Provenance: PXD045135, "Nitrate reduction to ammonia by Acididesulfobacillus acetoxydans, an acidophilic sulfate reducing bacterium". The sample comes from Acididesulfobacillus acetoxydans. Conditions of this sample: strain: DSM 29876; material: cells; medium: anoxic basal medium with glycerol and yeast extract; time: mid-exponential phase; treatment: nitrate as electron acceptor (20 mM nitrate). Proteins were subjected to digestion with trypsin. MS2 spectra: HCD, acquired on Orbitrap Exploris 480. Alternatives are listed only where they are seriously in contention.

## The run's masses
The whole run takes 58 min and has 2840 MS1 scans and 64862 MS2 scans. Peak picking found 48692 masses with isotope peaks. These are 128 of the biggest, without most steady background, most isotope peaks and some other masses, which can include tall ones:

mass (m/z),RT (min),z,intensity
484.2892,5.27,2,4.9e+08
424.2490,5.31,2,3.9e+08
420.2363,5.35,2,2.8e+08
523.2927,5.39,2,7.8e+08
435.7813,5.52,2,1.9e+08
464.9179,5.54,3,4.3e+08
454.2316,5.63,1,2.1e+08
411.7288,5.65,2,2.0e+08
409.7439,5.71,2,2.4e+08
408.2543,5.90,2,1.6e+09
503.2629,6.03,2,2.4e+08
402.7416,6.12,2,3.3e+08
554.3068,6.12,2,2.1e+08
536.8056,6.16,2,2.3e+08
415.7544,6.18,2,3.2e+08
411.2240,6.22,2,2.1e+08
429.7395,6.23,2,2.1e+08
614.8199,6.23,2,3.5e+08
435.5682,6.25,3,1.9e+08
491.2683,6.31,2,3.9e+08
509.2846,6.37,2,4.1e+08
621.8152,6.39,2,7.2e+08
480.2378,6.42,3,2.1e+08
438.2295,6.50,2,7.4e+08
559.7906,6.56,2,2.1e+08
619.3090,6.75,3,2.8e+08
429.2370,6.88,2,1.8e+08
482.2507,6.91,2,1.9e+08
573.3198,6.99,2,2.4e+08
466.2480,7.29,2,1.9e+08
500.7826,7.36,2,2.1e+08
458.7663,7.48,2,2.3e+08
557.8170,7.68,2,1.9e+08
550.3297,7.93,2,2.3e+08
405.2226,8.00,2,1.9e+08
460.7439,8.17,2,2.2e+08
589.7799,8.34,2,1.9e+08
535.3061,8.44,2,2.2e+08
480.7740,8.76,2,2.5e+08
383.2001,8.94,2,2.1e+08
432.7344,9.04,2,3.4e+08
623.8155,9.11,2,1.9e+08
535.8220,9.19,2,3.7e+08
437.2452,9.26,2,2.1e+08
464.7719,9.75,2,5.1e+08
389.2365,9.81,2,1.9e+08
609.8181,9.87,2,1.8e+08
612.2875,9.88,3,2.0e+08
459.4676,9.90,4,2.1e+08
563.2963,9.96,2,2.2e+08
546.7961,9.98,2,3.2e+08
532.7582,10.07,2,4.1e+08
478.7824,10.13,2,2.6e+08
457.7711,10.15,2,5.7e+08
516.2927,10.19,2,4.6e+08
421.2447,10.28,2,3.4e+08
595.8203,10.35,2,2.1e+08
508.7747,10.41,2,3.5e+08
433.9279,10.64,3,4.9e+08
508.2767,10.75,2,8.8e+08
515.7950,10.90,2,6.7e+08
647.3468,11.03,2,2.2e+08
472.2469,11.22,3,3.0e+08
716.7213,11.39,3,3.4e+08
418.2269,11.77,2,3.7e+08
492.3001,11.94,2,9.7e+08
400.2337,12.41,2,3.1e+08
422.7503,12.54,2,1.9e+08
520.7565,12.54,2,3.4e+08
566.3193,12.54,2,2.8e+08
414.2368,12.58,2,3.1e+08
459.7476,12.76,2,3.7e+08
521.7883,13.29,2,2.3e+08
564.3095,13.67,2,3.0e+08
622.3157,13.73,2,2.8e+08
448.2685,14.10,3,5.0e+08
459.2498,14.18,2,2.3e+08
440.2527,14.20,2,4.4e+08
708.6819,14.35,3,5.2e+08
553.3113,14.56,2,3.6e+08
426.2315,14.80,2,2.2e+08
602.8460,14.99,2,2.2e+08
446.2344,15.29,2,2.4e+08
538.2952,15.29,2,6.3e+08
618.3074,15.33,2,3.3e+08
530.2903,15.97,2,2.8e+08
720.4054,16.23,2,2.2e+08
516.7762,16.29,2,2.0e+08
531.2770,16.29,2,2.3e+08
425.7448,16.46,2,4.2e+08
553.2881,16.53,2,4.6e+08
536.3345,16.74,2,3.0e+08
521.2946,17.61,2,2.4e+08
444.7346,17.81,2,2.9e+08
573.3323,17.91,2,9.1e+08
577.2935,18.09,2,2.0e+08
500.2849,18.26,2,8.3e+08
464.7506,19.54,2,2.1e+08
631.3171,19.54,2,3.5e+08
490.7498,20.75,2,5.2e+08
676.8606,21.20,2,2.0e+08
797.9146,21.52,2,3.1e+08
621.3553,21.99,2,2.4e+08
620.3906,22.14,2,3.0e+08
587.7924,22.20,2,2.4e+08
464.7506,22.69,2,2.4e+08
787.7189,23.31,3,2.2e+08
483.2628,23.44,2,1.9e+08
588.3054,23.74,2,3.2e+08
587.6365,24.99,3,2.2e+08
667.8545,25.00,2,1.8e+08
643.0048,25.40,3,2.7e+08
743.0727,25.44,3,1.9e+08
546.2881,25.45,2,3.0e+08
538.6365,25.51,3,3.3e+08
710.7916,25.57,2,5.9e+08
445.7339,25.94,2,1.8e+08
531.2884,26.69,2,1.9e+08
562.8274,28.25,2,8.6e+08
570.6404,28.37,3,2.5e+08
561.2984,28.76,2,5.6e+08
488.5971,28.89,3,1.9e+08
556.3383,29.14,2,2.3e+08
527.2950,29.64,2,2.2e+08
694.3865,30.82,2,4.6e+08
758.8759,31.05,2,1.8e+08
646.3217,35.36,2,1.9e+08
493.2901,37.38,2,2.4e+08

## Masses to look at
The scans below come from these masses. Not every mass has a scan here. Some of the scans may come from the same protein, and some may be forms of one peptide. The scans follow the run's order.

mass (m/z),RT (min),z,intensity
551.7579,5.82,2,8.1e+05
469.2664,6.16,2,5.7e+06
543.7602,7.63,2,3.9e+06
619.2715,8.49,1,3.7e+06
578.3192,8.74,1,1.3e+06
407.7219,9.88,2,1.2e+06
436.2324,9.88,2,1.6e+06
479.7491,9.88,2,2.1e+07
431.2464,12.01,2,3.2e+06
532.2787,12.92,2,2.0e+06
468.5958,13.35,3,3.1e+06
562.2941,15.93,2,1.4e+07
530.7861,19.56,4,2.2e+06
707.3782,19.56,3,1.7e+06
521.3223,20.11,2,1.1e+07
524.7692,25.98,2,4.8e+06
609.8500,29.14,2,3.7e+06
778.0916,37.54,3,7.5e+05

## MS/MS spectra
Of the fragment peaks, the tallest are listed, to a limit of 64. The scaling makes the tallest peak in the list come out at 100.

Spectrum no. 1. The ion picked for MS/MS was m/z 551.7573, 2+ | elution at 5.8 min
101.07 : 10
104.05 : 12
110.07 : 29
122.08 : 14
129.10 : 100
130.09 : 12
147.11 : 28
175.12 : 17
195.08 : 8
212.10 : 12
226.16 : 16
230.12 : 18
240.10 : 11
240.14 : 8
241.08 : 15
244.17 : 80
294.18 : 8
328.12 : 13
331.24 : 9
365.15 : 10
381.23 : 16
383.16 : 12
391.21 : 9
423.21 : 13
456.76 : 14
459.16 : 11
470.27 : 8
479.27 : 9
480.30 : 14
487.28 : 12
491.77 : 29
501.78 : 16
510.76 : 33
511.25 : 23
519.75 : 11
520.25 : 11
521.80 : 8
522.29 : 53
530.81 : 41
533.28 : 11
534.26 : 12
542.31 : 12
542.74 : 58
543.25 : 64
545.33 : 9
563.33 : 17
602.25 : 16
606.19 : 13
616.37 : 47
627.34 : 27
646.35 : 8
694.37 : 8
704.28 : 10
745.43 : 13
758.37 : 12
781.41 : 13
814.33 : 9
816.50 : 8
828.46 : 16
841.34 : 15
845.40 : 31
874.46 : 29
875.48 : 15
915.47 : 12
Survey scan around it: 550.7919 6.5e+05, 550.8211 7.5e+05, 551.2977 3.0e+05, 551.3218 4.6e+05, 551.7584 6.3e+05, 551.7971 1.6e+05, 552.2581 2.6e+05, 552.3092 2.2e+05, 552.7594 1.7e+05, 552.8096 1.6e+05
Peak labels: 101.07 [a1]; 104.05 [immonium M]; 110.07 [immonium H]; 129.10 [y1-H2O]; 130.09 [y1-NH3]; 147.11 [y1]; 226.16 [y2-H2O]; 230.12 [a2]; 240.10 [b2-H2O]; 241.08 [b2-NH3]; 244.17 [y2]; 328.12 [b3-NH3]; 381.23 [y3]; 391.21 [y7-CH4SO^2]; 423.21 [y7^2]; 459.16 [b4-NH3]; 480.30 [y4]; 543.25 [precursor-NH3^2]; 563.33 [y5-CH4SO]; 606.19 [b5-NH3]; 627.34 [y5]; 694.37 [y6-CH4SO]; 704.28 [b6-H2O]; 758.37 [y6]; 781.41 [y7-CH4SO]; 841.34 [b7-H2O]; 845.40 [y7]
Putative peptide: QESMM[Oxidation]VHPK
Match probability: 98%
From: Aldehyde oxidase and xanthine dehydrogenase, a/b hammerhead domain protein (DEACI_0286, A0A8S0WR06)

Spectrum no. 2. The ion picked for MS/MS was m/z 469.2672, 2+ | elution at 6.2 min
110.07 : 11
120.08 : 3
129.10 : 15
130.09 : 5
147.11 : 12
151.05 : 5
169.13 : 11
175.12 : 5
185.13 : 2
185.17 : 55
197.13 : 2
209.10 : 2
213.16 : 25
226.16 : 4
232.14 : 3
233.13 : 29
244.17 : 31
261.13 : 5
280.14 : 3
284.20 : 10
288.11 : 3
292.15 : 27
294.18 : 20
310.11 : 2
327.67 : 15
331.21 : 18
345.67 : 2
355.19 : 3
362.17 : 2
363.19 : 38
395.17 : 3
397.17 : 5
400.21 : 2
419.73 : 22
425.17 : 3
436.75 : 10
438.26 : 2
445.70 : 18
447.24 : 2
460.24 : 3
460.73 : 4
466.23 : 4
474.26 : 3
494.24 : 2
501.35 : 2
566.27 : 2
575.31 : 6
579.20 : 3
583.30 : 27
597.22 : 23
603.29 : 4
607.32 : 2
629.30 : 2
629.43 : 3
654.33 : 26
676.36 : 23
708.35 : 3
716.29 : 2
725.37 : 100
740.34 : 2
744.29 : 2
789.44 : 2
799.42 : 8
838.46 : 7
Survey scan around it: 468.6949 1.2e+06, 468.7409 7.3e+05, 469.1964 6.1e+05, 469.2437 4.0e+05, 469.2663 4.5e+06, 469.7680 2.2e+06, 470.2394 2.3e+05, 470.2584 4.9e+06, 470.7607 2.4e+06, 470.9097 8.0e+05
Peak labels: 110.07 [immonium H]; 175.12 [y1]; 185.13 [int. IA]; 185.17 [a2]; 209.10 [int. AH]; 213.16 [b2]; 232.14 [y2]; 280.14 [int. AAH]; 284.20 [b3]; 292.15 [y5^2]; 327.67 [y6^2]; 331.21 [y3]; 363.19 [y7^2]; 395.17 [int. AAHD]; 419.73 [y8^2]; 566.27 [y5-NH3]; 583.30 [y5]; 607.32 [b6]; 654.33 [y6]; 708.35 [y7-NH3]; 725.37 [y7]; 838.46 [y8]
Putative peptide: VIAAHDVGR
Match probability: 95%
From: Aldehyde oxidase and xanthine dehydrogenase, a/b hammerhead domain protein (DEACI_0286, A0A8S0WR06)
Further peaks fit a co-eluting peptide: M[Oxidation]ITTTEPK, 2+, precursor 468.74. Ions: 147.11 [y1]; 244.17 [y2]; 261.13 [b2]; 362.17 [b3]; 474.26 [y4]; 575.31 [y5]; 676.36 [y6]; 789.44 [y7]

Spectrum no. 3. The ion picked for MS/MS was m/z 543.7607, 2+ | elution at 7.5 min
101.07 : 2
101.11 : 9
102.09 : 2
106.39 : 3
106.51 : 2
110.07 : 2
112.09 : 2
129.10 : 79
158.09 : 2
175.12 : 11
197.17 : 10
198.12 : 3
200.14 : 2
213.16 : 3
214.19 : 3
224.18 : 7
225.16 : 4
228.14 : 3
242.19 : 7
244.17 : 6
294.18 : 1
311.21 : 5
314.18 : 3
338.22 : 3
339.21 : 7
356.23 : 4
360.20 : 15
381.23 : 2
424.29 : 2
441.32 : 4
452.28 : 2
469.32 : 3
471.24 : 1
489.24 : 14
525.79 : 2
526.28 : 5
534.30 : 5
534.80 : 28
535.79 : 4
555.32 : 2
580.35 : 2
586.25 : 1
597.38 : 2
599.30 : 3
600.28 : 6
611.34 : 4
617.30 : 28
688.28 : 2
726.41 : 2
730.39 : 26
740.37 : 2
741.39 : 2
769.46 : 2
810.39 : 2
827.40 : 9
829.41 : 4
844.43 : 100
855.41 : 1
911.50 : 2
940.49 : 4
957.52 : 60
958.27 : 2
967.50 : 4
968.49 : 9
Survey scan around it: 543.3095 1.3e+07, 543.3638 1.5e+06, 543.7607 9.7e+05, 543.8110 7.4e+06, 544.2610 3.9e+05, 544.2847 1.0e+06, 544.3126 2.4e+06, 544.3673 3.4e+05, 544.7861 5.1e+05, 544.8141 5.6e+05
Compared with scan 1, the neutral mass is about 15.99 Da lighter. Recurring here: scan 1's y2 and y3. Moved by the same mass: scan 1's y5 to 611.34, y7 to 829.41.
Peak labels: 101.07 [a1]; 101.11 [immonium K]; 110.07 [immonium H]; 129.10 [y1-H2O]; 244.17 [y2]; 381.23 [y3]; 611.34 [y5]; 688.28 [b6-H2O]; 829.41 [y7]
Putative peptide: QESMMVHPK
Match probability: 90%
From: Aldehyde oxidase and xanthine dehydrogenase, a/b hammerhead domain protein (DEACI_0286, A0A8S0WR06)
Further peaks fit a co-eluting peptide: KLNLQEGQR, 2+, precursor 543.31. Ions: 175.12 [y1]; 242.19 [b2]; 360.20 [y3]; 469.32 [b4]; 489.24 [y4]; 617.30 [y5]; 726.41 [b6]; 730.39 [y6]; 844.43 [y7]; 911.50 [b8]; 957.52 [y8]

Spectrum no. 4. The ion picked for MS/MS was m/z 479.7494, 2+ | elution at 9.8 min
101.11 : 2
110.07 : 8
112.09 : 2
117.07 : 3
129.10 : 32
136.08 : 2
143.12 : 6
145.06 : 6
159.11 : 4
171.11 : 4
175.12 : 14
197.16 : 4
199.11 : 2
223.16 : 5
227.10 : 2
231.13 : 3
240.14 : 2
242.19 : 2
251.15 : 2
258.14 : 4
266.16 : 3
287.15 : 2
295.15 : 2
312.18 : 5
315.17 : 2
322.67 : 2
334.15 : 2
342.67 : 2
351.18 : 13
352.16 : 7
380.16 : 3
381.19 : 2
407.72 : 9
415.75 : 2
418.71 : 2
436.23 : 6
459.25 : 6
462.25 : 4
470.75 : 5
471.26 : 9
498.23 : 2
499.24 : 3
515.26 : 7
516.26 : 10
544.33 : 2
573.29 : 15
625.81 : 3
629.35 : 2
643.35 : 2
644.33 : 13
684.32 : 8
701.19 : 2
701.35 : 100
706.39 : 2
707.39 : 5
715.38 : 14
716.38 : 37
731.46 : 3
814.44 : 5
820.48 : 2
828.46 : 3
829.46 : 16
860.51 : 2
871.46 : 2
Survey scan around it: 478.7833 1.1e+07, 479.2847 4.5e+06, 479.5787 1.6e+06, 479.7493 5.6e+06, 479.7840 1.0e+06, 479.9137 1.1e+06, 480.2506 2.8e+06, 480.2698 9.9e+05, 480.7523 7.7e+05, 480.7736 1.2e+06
Peak labels: 110.07 [immonium H]; 112.09 [immonium R-NH3]; 117.07 [a2]; 143.12 [int. GI-CO]; 145.06 [b2]; 171.11 [int. GI]; 175.12 [y1]; 240.14 [b3-H2O]; 258.14 [b3]; 287.15 [y4^2]; 295.15 [y2-NH3]; 312.18 [y2]; 315.17 [b4]; 322.67 [y5^2]; 342.67 [y6-NH3^2]; 351.18 [y6^2]; 407.72 [y7^2]; 436.23 [y8^2]; 459.25 [y3]; 573.29 [y4]; 644.33 [y5]; 684.32 [y6-NH3]; 701.35 [y6]; 814.44 [y7]; 871.46 [y8]
Putative peptide: SGIGANFHR
Match probability: 99%
From: Aldehyde oxidase and xanthine dehydrogenase, a/b hammerhead domain protein (DEACI_0286, A0A8S0WR06)

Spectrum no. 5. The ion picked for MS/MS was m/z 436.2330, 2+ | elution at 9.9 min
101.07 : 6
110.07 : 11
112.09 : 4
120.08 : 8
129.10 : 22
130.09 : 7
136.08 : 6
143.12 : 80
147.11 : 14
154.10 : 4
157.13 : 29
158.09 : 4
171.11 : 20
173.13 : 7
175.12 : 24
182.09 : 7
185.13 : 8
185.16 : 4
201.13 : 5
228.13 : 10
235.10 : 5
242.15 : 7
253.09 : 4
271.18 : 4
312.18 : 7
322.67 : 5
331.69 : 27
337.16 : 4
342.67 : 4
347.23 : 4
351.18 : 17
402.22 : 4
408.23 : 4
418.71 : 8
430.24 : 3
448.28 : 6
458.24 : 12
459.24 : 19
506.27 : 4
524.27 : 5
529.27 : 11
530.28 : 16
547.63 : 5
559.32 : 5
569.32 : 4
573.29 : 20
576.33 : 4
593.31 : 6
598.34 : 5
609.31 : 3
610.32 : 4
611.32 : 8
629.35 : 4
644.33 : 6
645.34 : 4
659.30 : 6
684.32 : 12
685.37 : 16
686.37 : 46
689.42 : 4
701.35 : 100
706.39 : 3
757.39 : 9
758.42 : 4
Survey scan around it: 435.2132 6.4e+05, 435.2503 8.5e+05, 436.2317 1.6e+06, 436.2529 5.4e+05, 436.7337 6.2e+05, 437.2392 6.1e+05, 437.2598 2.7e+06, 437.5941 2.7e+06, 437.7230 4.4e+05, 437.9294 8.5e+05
Against scan 4, this peptide measures about 87.03 Da lighter. The two peak together, so the shorter may have broken off the longer in the ion source. The peaks in common include scan 4's y1, y2, y3, y4, y5, y5^2, y6 and y6^2. Moved by the same mass: that scan's b3 to 171.11 (b2 here), b4 to 228.13 (b3 here).
Peak labels: 110.07 [immonium H]; 112.09 [immonium R-NH3]; 120.08 [immonium F]; 143.12 [a2]; 158.09 [y1-NH3]; 171.11 [b2]; 175.12 [y1]; 228.13 [b3]; 242.15 [int. IGA]; 312.18 [y2]; 322.67 [y5^2]; 342.67 [y6-NH3^2]; 351.18 [y6^2]; 459.24 [y3]; 573.29 [y4]; 644.33 [y5]; 684.32 [y6-NH3]; 701.35 [y6]
Putative peptide: GIGANFHR
Match probability: 99%
From: Aldehyde oxidase and xanthine dehydrogenase, a/b hammerhead domain protein (DEACI_0286, A0A8S0WR06)

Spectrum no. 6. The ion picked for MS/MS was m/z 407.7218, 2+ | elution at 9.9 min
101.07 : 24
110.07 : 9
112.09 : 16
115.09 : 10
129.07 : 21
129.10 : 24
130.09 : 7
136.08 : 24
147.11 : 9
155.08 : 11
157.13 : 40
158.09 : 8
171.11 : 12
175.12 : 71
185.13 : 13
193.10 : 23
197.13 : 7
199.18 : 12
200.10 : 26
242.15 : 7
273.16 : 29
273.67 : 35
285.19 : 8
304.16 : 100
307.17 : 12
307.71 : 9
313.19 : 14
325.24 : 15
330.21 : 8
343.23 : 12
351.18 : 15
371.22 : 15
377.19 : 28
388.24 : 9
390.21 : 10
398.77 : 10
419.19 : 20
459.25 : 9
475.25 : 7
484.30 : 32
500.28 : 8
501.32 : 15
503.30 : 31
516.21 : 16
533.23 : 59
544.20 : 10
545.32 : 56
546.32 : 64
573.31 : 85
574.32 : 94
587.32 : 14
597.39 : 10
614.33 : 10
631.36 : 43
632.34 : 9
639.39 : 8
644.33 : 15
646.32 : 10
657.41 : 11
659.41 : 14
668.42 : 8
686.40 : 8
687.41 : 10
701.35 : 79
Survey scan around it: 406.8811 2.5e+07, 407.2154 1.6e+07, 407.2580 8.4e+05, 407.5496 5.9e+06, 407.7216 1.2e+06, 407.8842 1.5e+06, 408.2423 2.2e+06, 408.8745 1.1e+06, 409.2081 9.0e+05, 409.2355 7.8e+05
Compared with scan 5, the neutral mass is about 57.02 Da lighter. The two peak together, so the shorter may have broken off the longer in the ion source. The peaks in common include that scan's y1, y3, y5, y6 and y6^2. Moved by the same mass: that scan's b3 to 171.11 (b2 here).
Peak labels: 110.07 [immonium H]; 112.09 [immonium R-NH3]; 158.09 [y1-NH3]; 171.11 [b2]; 175.12 [y1]; 242.15 [b3]; 351.18 [y6^2]; 459.25 [y3]; 644.33 [y5]; 701.35 [y6]
Putative peptide: IGANFHR
Match probability: 90%
From: Aldehyde oxidase and xanthine dehydrogenase, a/b hammerhead domain protein (DEACI_0286, A0A8S0WR06)

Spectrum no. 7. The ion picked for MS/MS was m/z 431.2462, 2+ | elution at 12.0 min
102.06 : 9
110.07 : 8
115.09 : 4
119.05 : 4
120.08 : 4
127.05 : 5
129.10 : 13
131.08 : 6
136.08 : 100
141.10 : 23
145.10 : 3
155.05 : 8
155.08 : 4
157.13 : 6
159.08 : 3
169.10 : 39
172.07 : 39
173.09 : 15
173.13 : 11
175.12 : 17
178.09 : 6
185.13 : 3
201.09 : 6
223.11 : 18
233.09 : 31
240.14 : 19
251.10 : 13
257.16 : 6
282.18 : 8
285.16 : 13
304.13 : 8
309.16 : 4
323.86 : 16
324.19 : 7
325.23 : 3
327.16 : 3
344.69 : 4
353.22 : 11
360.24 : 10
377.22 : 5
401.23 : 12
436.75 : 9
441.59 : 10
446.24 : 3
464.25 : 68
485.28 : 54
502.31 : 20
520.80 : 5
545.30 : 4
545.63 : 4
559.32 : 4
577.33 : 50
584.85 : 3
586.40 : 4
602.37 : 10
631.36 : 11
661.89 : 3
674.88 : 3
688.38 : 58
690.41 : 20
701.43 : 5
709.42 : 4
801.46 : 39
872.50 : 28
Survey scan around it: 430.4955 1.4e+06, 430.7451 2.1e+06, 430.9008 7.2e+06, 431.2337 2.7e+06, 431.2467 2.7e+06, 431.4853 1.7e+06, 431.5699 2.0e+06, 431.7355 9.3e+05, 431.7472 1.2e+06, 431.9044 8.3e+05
Peak labels: 155.05 [b2-NH3]; 172.07 [b2]; 175.12 [y1]; 257.16 [a3]; 285.16 [b3]; 377.22 [y3]; 446.24 [y4-H2O]; 464.25 [y4]; 485.28 [b5]; 559.32 [y5-H2O]; 577.33 [y5]; 690.41 [y6]
Putative peptide: GNLLSTTR
Match probability: 99%
From: Aldehyde oxidase and xanthine dehydrogenase, a/b hammerhead domain protein (DEACI_0286, A0A8S0WR06)
Further peaks fit a co-eluting peptide: YSAPALGEAAGKR, 3+, precursor 430.90. Ions: 251.10 [b2]; 360.24 [y3]; 502.31 [y5]; 631.36 [y6]; 688.38 [y7]; 801.46 [y8]; 872.50 [y9]

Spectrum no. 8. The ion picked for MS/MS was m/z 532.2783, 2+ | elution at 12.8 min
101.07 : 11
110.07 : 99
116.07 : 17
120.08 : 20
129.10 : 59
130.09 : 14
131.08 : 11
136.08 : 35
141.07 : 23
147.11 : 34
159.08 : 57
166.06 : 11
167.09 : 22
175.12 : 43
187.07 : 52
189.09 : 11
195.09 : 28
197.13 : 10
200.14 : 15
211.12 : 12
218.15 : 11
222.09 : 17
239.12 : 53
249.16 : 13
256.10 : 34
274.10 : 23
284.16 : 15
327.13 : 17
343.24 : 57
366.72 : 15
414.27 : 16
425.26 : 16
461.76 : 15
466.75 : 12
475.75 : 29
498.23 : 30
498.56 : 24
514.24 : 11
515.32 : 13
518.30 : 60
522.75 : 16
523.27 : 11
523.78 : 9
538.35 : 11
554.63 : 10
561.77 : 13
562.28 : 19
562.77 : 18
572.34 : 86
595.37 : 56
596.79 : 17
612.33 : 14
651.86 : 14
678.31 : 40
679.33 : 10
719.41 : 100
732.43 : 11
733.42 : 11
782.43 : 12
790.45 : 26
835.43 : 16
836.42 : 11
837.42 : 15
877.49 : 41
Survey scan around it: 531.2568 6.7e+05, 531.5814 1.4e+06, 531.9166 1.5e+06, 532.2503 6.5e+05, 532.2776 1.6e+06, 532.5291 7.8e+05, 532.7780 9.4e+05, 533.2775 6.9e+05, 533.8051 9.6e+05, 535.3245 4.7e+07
Peak labels: 120.08 [immonium F]; 129.10 [y1-H2O]; 130.09 [y1-NH3]; 147.11 [y1]; 159.08 [a2]; 187.07 [b2]; 249.16 [y5-H2O^2]; 256.10 [b3-H2O]; 274.10 [b3]; 327.13 [b4-H2O]; 343.24 [y3]; 414.27 [y4]; 515.32 [y5]; 523.27 [precursor-H2O^2]; 572.34 [y6]; 719.41 [y7]; 790.45 [y8]; 877.49 [y9]
Putative peptide: GESAFGTAPVK
Match probability: 99%
From: Aldehyde oxidase and xanthine dehydrogenase, a/b hammerhead domain protein (DEACI_0286, A0A8S0WR06)

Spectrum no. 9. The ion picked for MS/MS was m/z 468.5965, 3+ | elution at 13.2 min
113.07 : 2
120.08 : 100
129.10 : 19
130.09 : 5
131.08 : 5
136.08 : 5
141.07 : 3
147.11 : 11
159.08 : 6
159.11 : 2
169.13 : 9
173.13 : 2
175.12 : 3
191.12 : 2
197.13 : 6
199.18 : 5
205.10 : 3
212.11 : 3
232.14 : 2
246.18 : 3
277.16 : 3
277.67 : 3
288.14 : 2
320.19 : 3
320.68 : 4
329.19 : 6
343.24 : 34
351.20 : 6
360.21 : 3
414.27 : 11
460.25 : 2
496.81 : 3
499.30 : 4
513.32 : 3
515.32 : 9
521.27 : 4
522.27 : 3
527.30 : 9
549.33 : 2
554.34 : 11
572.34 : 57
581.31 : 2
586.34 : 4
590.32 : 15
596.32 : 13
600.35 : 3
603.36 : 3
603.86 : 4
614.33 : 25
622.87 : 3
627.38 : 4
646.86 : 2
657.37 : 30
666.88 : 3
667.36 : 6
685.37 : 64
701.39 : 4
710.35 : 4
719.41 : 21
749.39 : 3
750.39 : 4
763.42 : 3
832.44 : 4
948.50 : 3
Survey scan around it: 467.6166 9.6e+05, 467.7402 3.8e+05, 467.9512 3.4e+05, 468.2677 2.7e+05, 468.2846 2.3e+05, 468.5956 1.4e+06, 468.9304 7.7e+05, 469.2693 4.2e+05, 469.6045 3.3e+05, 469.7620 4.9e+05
Against scan 8, the neutral mass is about 340.23 Da heavier. Recurring here: scan 8's y1, y3, y4, y5, y6 and y7. Shifted by that mass: that scan's b2 to 527.30 (b5 here), b3 to 614.33 (b6 here).
Peak labels: 120.08 [immonium F]; 129.10 [y1-H2O]; 130.09 [y1-NH3]; 131.08 [int. SA-CO]; 141.07 [int. SA-H2O]; 147.11 [y1]; 159.08 [int. SA]; 169.13 [int. PV-CO]; 191.12 [b4-NH3^2]; 197.13 [int. PV]; 205.10 [int. FG]; 246.18 [y2]; 277.67 [y6-H2O^2]; 343.24 [y3]; 351.20 [y7-H2O^2]; 360.21 [y7^2]; 414.27 [y4]; 499.30 [a5]; 515.32 [y5]; 522.27 [b11-H2O^2]; 527.30 [b5]; 554.34 [y6-H2O]; 572.34 [y6]; 586.34 [a6]; 596.32 [b6-H2O]; 614.33 [b6]; 657.37 [a7]; 667.36 [b7-H2O]; 685.37 [b7]; 719.41 [y7]; 832.44 [b8]
Putative peptide: ALRGESAFGTAPVK
Match probability: 99%
From: Aldehyde oxidase and xanthine dehydrogenase, a/b hammerhead domain protein (DEACI_0286, A0A8S0WR06)

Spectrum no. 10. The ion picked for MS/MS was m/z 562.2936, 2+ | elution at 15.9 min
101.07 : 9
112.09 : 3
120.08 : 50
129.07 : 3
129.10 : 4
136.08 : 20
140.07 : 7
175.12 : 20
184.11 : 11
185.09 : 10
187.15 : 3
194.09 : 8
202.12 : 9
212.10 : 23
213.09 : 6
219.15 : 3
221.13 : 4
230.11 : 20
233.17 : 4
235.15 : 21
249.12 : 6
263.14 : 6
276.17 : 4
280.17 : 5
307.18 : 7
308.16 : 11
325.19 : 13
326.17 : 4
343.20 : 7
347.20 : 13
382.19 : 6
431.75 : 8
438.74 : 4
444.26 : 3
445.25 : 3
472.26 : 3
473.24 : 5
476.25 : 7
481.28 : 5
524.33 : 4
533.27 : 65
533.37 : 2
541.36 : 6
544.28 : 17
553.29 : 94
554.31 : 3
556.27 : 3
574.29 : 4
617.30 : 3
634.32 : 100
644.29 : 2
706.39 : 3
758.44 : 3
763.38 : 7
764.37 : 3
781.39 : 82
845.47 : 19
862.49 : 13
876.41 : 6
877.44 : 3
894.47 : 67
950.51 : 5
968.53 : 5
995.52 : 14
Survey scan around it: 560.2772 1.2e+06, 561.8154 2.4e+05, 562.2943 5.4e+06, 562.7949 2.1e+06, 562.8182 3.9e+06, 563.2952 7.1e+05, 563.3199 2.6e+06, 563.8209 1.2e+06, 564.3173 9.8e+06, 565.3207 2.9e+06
Peak labels: 101.07 [a1]; 112.09 [immonium R-NH3]; 120.08 [immonium F]; 175.12 [y1]; 202.12 [a2]; 212.10 [b2-H2O]; 213.09 [b2-NH3]; 221.13 [int. FT-CO]; 230.11 [b2]; 249.12 [int. FT]; 276.17 [y2]; 325.19 [b3-H2O]; 326.17 [b3-NH3]; 343.20 [b3]; 347.20 [y3]; 382.19 [y7-H2O^2]; 438.74 [y8-H2O^2]; 472.26 [b4-H2O]; 473.24 [b4-NH3]; 476.25 [y4]; 533.27 [y5]; 553.29 [precursor-H2O^2]; 574.29 [b5-NH3]; 617.30 [y6-NH3]; 634.32 [y6]; 763.38 [y7-H2O]; 781.39 [y7]; 877.44 [y8-NH3]; 894.47 [y8]; 995.52 [y9]
Putative peptide: QTLFTGEATR
Match probability: 99%
From: Aldehyde oxidase and xanthine dehydrogenase, a/b hammerhead domain protein (DEACI_0286, A0A8S0WR06)

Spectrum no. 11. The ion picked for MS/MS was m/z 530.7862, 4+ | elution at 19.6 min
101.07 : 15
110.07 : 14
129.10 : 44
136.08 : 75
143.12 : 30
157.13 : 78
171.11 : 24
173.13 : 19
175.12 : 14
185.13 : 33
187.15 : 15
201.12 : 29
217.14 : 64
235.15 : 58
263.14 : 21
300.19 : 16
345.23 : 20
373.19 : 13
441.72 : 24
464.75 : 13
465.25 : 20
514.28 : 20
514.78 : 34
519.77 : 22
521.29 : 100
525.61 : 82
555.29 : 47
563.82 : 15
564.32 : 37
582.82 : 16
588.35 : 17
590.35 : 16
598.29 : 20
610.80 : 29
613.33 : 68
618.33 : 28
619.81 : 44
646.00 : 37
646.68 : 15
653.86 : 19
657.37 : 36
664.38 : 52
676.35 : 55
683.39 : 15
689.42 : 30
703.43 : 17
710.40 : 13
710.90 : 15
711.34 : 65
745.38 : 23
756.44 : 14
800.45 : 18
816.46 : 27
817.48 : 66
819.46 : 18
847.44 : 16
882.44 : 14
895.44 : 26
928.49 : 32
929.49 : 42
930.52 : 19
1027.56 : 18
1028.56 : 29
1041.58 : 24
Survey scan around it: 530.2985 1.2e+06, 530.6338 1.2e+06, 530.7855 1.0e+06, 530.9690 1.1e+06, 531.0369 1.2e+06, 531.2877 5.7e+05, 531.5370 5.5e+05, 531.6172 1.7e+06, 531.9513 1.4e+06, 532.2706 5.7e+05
Peak labels: 101.07 [immonium Q]; 157.13 [a2]; 175.12 [y1]; 185.13 [b2]; 345.23 [y3]; 521.29 [y9^2]; 588.35 [y5]; 613.33 [y11^2]; 646.00 [y17^3]; 683.39 [b6]; 816.46 [y7]; 1041.58 [y9]
Putative peptide: ALLDRNPDPSPQDIKDGIR
Match probability: 90%
From: Aldehyde oxidase and xanthine dehydrogenase, a/b hammerhead domain protein (DEACI_0286, A0A8S0WR06)
Further peaks fit a co-eluting peptide: VYSIVVGDVPKEQR, 3+, precursor 530.30. Ions: 263.14 [b2]; 657.37 [y5]; 756.44 [y6]; 928.49 [y8]; 1027.56 [y9]

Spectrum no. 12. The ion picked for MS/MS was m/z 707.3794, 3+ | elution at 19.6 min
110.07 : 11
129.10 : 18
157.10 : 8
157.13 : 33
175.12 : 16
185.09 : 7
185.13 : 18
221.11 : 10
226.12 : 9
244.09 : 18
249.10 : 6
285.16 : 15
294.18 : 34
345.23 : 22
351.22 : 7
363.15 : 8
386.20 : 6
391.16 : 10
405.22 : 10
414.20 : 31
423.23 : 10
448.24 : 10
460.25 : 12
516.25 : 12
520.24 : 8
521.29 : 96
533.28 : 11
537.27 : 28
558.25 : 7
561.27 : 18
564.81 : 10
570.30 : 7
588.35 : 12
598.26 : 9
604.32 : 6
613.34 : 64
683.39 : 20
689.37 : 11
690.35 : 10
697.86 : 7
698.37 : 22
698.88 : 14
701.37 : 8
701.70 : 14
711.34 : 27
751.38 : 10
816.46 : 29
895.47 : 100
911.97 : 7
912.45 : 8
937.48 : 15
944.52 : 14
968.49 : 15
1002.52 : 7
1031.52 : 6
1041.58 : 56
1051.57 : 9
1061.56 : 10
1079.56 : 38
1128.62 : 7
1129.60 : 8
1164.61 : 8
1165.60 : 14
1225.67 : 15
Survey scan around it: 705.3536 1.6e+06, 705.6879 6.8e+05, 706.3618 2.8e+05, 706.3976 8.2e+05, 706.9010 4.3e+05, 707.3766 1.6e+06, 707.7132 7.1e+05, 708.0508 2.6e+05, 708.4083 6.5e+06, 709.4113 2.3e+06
Same neutral mass as scan 11, in a different charge state and at about the same time. The peaks in common include scan 11's b6, y1, y3, y5, y7, y9, y9^2 and y11^2.
Peak labels: 157.10 [int. PS-CO]; 157.13 [a2]; 175.12 [y1]; 185.09 [int. PS]; 185.13 [b2]; 226.12 [int. PQ]; 244.09 [int. QD]; 345.23 [y3]; 351.22 [y6^2]; 448.24 [b8^2]; 460.25 [y4]; 521.29 [y9^2]; 564.81 [y10^2]; 588.35 [y5]; 604.32 [y11-H2O^2]; 613.34 [y11^2]; 683.39 [b6]; 701.37 [precursor-H2O^3]; 701.70 [precursor-NH3^3]; 816.46 [y7]; 895.47 [b8]; 911.97 [y16^2]; 944.52 [y8]; 1041.58 [y9]; 1079.56 [b10]; 1128.62 [y10]; 1225.67 [y11]
Putative peptide: ALLDRNPDPSPQDIKDGIR
Match probability: 99%
From: Aldehyde oxidase and xanthine dehydrogenase, a/b hammerhead domain protein (DEACI_0286, A0A8S0WR06)

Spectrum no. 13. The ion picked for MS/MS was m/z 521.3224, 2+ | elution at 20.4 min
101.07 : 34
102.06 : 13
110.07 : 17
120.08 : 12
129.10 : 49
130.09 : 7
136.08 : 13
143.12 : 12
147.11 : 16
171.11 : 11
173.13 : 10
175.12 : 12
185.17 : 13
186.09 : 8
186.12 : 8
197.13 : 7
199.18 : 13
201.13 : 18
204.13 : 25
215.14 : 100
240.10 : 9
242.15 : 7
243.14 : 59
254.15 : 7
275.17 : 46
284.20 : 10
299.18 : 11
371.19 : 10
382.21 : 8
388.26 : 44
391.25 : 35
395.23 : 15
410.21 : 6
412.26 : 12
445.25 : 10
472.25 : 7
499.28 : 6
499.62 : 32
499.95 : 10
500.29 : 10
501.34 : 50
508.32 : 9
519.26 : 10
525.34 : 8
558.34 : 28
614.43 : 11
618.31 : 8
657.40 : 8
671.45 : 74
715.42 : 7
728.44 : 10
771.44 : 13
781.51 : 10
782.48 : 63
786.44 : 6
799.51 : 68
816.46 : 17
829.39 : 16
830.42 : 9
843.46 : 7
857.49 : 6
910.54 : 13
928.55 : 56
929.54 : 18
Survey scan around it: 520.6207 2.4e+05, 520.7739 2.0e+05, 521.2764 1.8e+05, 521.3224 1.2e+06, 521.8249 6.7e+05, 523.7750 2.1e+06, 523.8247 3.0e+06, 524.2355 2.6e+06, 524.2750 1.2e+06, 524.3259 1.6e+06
Peak labels: 101.07 [immonium Q]; 102.06 [immonium E]; 129.10 [y1-H2O]; 130.09 [y1-NH3]; 143.12 [int. GI-CO]; 147.11 [y1]; 171.11 [int. GI]; 186.09 [int. QG]; 186.12 [y2-H2O]; 204.13 [y2]; 215.14 [a2]; 242.15 [int. LAG]; 243.14 [b2]; 275.17 [y3]; 284.20 [int. GIL]; 299.18 [int. QGI]; 371.19 [b3]; 388.26 [y4]; 412.26 [int. QGIL]; 501.34 [y5]; 614.43 [y6]; 671.45 [y7]; 782.48 [y8-NH3]; 799.51 [y8]; 910.54 [y9-H2O]; 928.55 [y9]
Putative peptide: IEQGILLAGK
Match probability: 99%
From: Aldehyde oxidase and xanthine dehydrogenase, a/b hammerhead domain protein (DEACI_0286, A0A8S0WR06)

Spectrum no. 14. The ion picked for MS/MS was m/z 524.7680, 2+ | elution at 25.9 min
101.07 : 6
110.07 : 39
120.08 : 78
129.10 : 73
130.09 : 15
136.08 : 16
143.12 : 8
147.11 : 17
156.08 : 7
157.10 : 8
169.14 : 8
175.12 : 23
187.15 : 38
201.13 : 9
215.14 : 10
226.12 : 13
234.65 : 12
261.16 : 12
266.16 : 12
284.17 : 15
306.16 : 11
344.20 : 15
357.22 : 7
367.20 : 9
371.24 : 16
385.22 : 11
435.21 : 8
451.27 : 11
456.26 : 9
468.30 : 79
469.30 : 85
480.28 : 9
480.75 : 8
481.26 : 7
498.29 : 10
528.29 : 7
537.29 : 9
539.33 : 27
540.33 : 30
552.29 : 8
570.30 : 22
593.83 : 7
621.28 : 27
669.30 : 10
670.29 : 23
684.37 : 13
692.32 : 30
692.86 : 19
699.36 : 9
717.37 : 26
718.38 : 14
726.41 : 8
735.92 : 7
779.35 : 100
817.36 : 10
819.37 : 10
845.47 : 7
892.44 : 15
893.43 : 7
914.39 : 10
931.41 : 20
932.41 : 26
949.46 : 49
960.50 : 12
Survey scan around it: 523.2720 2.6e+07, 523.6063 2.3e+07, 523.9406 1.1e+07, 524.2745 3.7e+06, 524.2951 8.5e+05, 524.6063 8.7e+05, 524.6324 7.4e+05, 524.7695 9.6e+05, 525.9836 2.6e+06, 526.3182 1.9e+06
Peak labels: 129.10 [a2]; 157.10 [b2]; 175.12 [y1]; 306.16 [y2]; 357.22 [b4]; 435.21 [y3]; 621.28 [y4]; 692.32 [y5]; 779.35 [y6]; 892.44 [y7]; 949.46 [y8]
Putative peptide: VGISAWEMR
Match probability: 99%
From: Aldehyde oxidase and xanthine dehydrogenase, a/b hammerhead domain protein (DEACI_0286, A0A8S0WR06)
Further peaks fit a co-eluting peptide: KYFDDFNVAPPVR, 3+, precursor 523.27. Ions: 371.24 [y3]; 468.30 [y4]; 539.33 [y5]; 669.30 [b5]

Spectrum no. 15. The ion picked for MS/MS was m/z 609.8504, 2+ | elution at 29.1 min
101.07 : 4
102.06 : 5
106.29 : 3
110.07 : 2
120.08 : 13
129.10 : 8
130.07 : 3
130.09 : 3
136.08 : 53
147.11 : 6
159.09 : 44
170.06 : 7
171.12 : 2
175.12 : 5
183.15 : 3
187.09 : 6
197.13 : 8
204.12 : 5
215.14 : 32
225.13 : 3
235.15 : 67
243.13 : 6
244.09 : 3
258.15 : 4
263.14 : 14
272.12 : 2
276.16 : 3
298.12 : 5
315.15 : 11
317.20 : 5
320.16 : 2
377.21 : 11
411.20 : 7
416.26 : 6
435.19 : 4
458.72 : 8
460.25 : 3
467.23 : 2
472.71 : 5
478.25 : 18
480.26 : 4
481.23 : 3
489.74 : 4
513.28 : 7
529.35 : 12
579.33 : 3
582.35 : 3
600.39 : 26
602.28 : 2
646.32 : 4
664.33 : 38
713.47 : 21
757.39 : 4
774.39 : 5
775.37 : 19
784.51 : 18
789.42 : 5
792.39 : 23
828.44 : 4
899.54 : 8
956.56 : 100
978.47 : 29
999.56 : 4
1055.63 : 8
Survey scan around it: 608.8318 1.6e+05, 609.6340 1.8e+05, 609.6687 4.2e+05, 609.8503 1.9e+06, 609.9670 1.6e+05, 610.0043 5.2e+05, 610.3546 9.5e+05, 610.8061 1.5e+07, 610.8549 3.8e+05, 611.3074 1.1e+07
Peak labels: 136.08 [immonium Y]; 171.12 [int. VA]; 175.12 [y1]; 235.15 [a2]; 244.09 [int. GDA]; 263.14 [b2]; 272.12 [int. VGD]; 317.20 [y3]; 320.16 [b3]; 416.26 [y4]; 435.19 [b4]; 529.35 [y5]; 600.39 [y6]; 713.47 [y7]; 784.51 [y8]; 899.54 [y9]; 956.56 [y10]; 1055.63 [y11]
Putative peptide: YVGDALALVAAR
Match probability: 99%
From: Aldehyde oxidase and xanthine dehydrogenase, a/b hammerhead domain protein (DEACI_0286, A0A8S0WR06)
Further peaks fit a co-eluting peptide: ELWQWTTEK, 2+, precursor 610.81. Ions: 147.11 [y1]; 243.13 [b2]; 276.16 [y2]; 377.21 [y3]; 478.25 [y4]; 664.33 [y5]; 792.39 [y6]; 978.47 [y7]

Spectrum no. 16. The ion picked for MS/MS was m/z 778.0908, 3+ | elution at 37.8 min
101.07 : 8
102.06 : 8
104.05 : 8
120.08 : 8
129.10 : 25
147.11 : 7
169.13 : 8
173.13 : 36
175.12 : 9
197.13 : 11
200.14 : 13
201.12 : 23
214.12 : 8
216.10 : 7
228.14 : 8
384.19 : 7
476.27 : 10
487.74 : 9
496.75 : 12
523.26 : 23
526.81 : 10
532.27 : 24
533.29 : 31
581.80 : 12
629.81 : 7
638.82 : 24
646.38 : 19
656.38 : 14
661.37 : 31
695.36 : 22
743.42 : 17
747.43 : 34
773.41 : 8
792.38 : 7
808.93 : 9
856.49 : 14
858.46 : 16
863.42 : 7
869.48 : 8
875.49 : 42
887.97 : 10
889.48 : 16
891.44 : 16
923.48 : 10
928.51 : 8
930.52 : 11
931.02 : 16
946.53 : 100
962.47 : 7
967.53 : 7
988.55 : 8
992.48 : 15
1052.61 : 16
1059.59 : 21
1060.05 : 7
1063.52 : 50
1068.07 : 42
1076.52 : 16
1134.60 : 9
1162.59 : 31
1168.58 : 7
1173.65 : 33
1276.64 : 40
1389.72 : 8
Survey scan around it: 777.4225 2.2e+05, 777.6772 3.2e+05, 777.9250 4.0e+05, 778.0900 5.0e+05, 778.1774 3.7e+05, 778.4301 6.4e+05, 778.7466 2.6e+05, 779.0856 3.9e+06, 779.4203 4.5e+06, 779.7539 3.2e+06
Peak labels: 102.06 [immonium E]; 120.08 [immonium F]; 169.13 [b3-H2O^2]; 175.12 [y1]; 526.81 [y10^2]; 656.38 [y6]; 743.42 [y7]; 856.49 [y8]; 1052.61 [y10]; 1134.60 [b9-NH3]
Putative peptide: LIKFEYDELEPVLSPAEALR
Match probability: 90%
From: Aldehyde oxidase and xanthine dehydrogenase, a/b hammerhead domain protein (DEACI_0286, A0A8S0WR06)
Further peaks fit a co-eluting peptide: SLGGSDRFATAVNIAQTLGSLEK, 3+, precursor 779.08. Ions: 147.11 [y1]; 201.12 [b2]; 476.27 [y4]; 533.29 [y5]; 646.38 [y6]; 747.43 [y7]; 875.49 [y8]; 891.44 [b9]; 946.53 [y9]; 992.48 [b10]; 1063.52 [b11]; 1162.59 [b12]; 1173.65 [y11]; 1276.64 [b13]; 1389.72 [b14]

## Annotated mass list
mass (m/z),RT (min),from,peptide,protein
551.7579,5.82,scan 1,QESMM[Oxidation]VHPK,"Aldehyde oxidase and xanthine dehydrogenase, a/b hammerhead domain protein (A0A8S0WR06)"
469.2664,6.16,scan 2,VIAAHDVGR,"Aldehyde oxidase and xanthine dehydrogenase, a/b hammerhead domain protein (A0A8S0WR06)"
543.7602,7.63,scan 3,QESMMVHPK,"Aldehyde oxidase and xanthine dehydrogenase, a/b hammerhead domain protein (A0A8S0WR06)"
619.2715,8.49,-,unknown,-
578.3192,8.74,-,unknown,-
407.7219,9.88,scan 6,IGANFHR,"Aldehyde oxidase and xanthine dehydrogenase, a/b hammerhead domain protein (A0A8S0WR06)"
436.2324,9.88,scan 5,GIGANFHR,"Aldehyde oxidase and xanthine dehydrogenase, a/b hammerhead domain protein (A0A8S0WR06)"
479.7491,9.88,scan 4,SGIGANFHR,"Aldehyde oxidase and xanthine dehydrogenase, a/b hammerhead domain protein (A0A8S0WR06)"
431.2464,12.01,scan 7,GNLLSTTR,"Aldehyde oxidase and xanthine dehydrogenase, a/b hammerhead domain protein (A0A8S0WR06)"
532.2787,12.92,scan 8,GESAFGTAPVK,"Aldehyde oxidase and xanthine dehydrogenase, a/b hammerhead domain protein (A0A8S0WR06)"
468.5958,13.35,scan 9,ALRGESAFGTAPVK,"Aldehyde oxidase and xanthine dehydrogenase, a/b hammerhead domain protein (A0A8S0WR06)"
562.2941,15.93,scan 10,QTLFTGEATR,"Aldehyde oxidase and xanthine dehydrogenase, a/b hammerhead domain protein (A0A8S0WR06)"
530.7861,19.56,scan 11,ALLDRNPDPSPQDIKDGIR,"Aldehyde oxidase and xanthine dehydrogenase, a/b hammerhead domain protein (A0A8S0WR06)"
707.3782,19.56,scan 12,ALLDRNPDPSPQDIKDGIR,"Aldehyde oxidase and xanthine dehydrogenase, a/b hammerhead domain protein (A0A8S0WR06)"
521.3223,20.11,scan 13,IEQGILLAGK,"Aldehyde oxidase and xanthine dehydrogenase, a/b hammerhead domain protein (A0A8S0WR06)"
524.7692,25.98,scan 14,VGISAWEMR,"Aldehyde oxidase and xanthine dehydrogenase, a/b hammerhead domain protein (A0A8S0WR06)"
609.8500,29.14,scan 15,YVGDALALVAAR,"Aldehyde oxidase and xanthine dehydrogenase, a/b hammerhead domain protein (A0A8S0WR06)"
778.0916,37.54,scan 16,LIKFEYDELEPVLSPAEALR,"Aldehyde oxidase and xanthine dehydrogenase, a/b hammerhead domain protein (A0A8S0WR06)"

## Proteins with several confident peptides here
- Scans 1, 2, 3, 4, 5, 6, 7, 8, 9, 10, 11, 12, 13, 14, 15 and 16: 14 peptides of Aldehyde oxidase and xanthine dehydrogenase, a/b hammerhead domain protein (DEACI_0286, A0A8S0WR06). These scans cover residues 106-124, 136-168, 253-264, 275-294, 304-311, 425-433, 529-537, 660-669 and 734-742 of its 882 residues.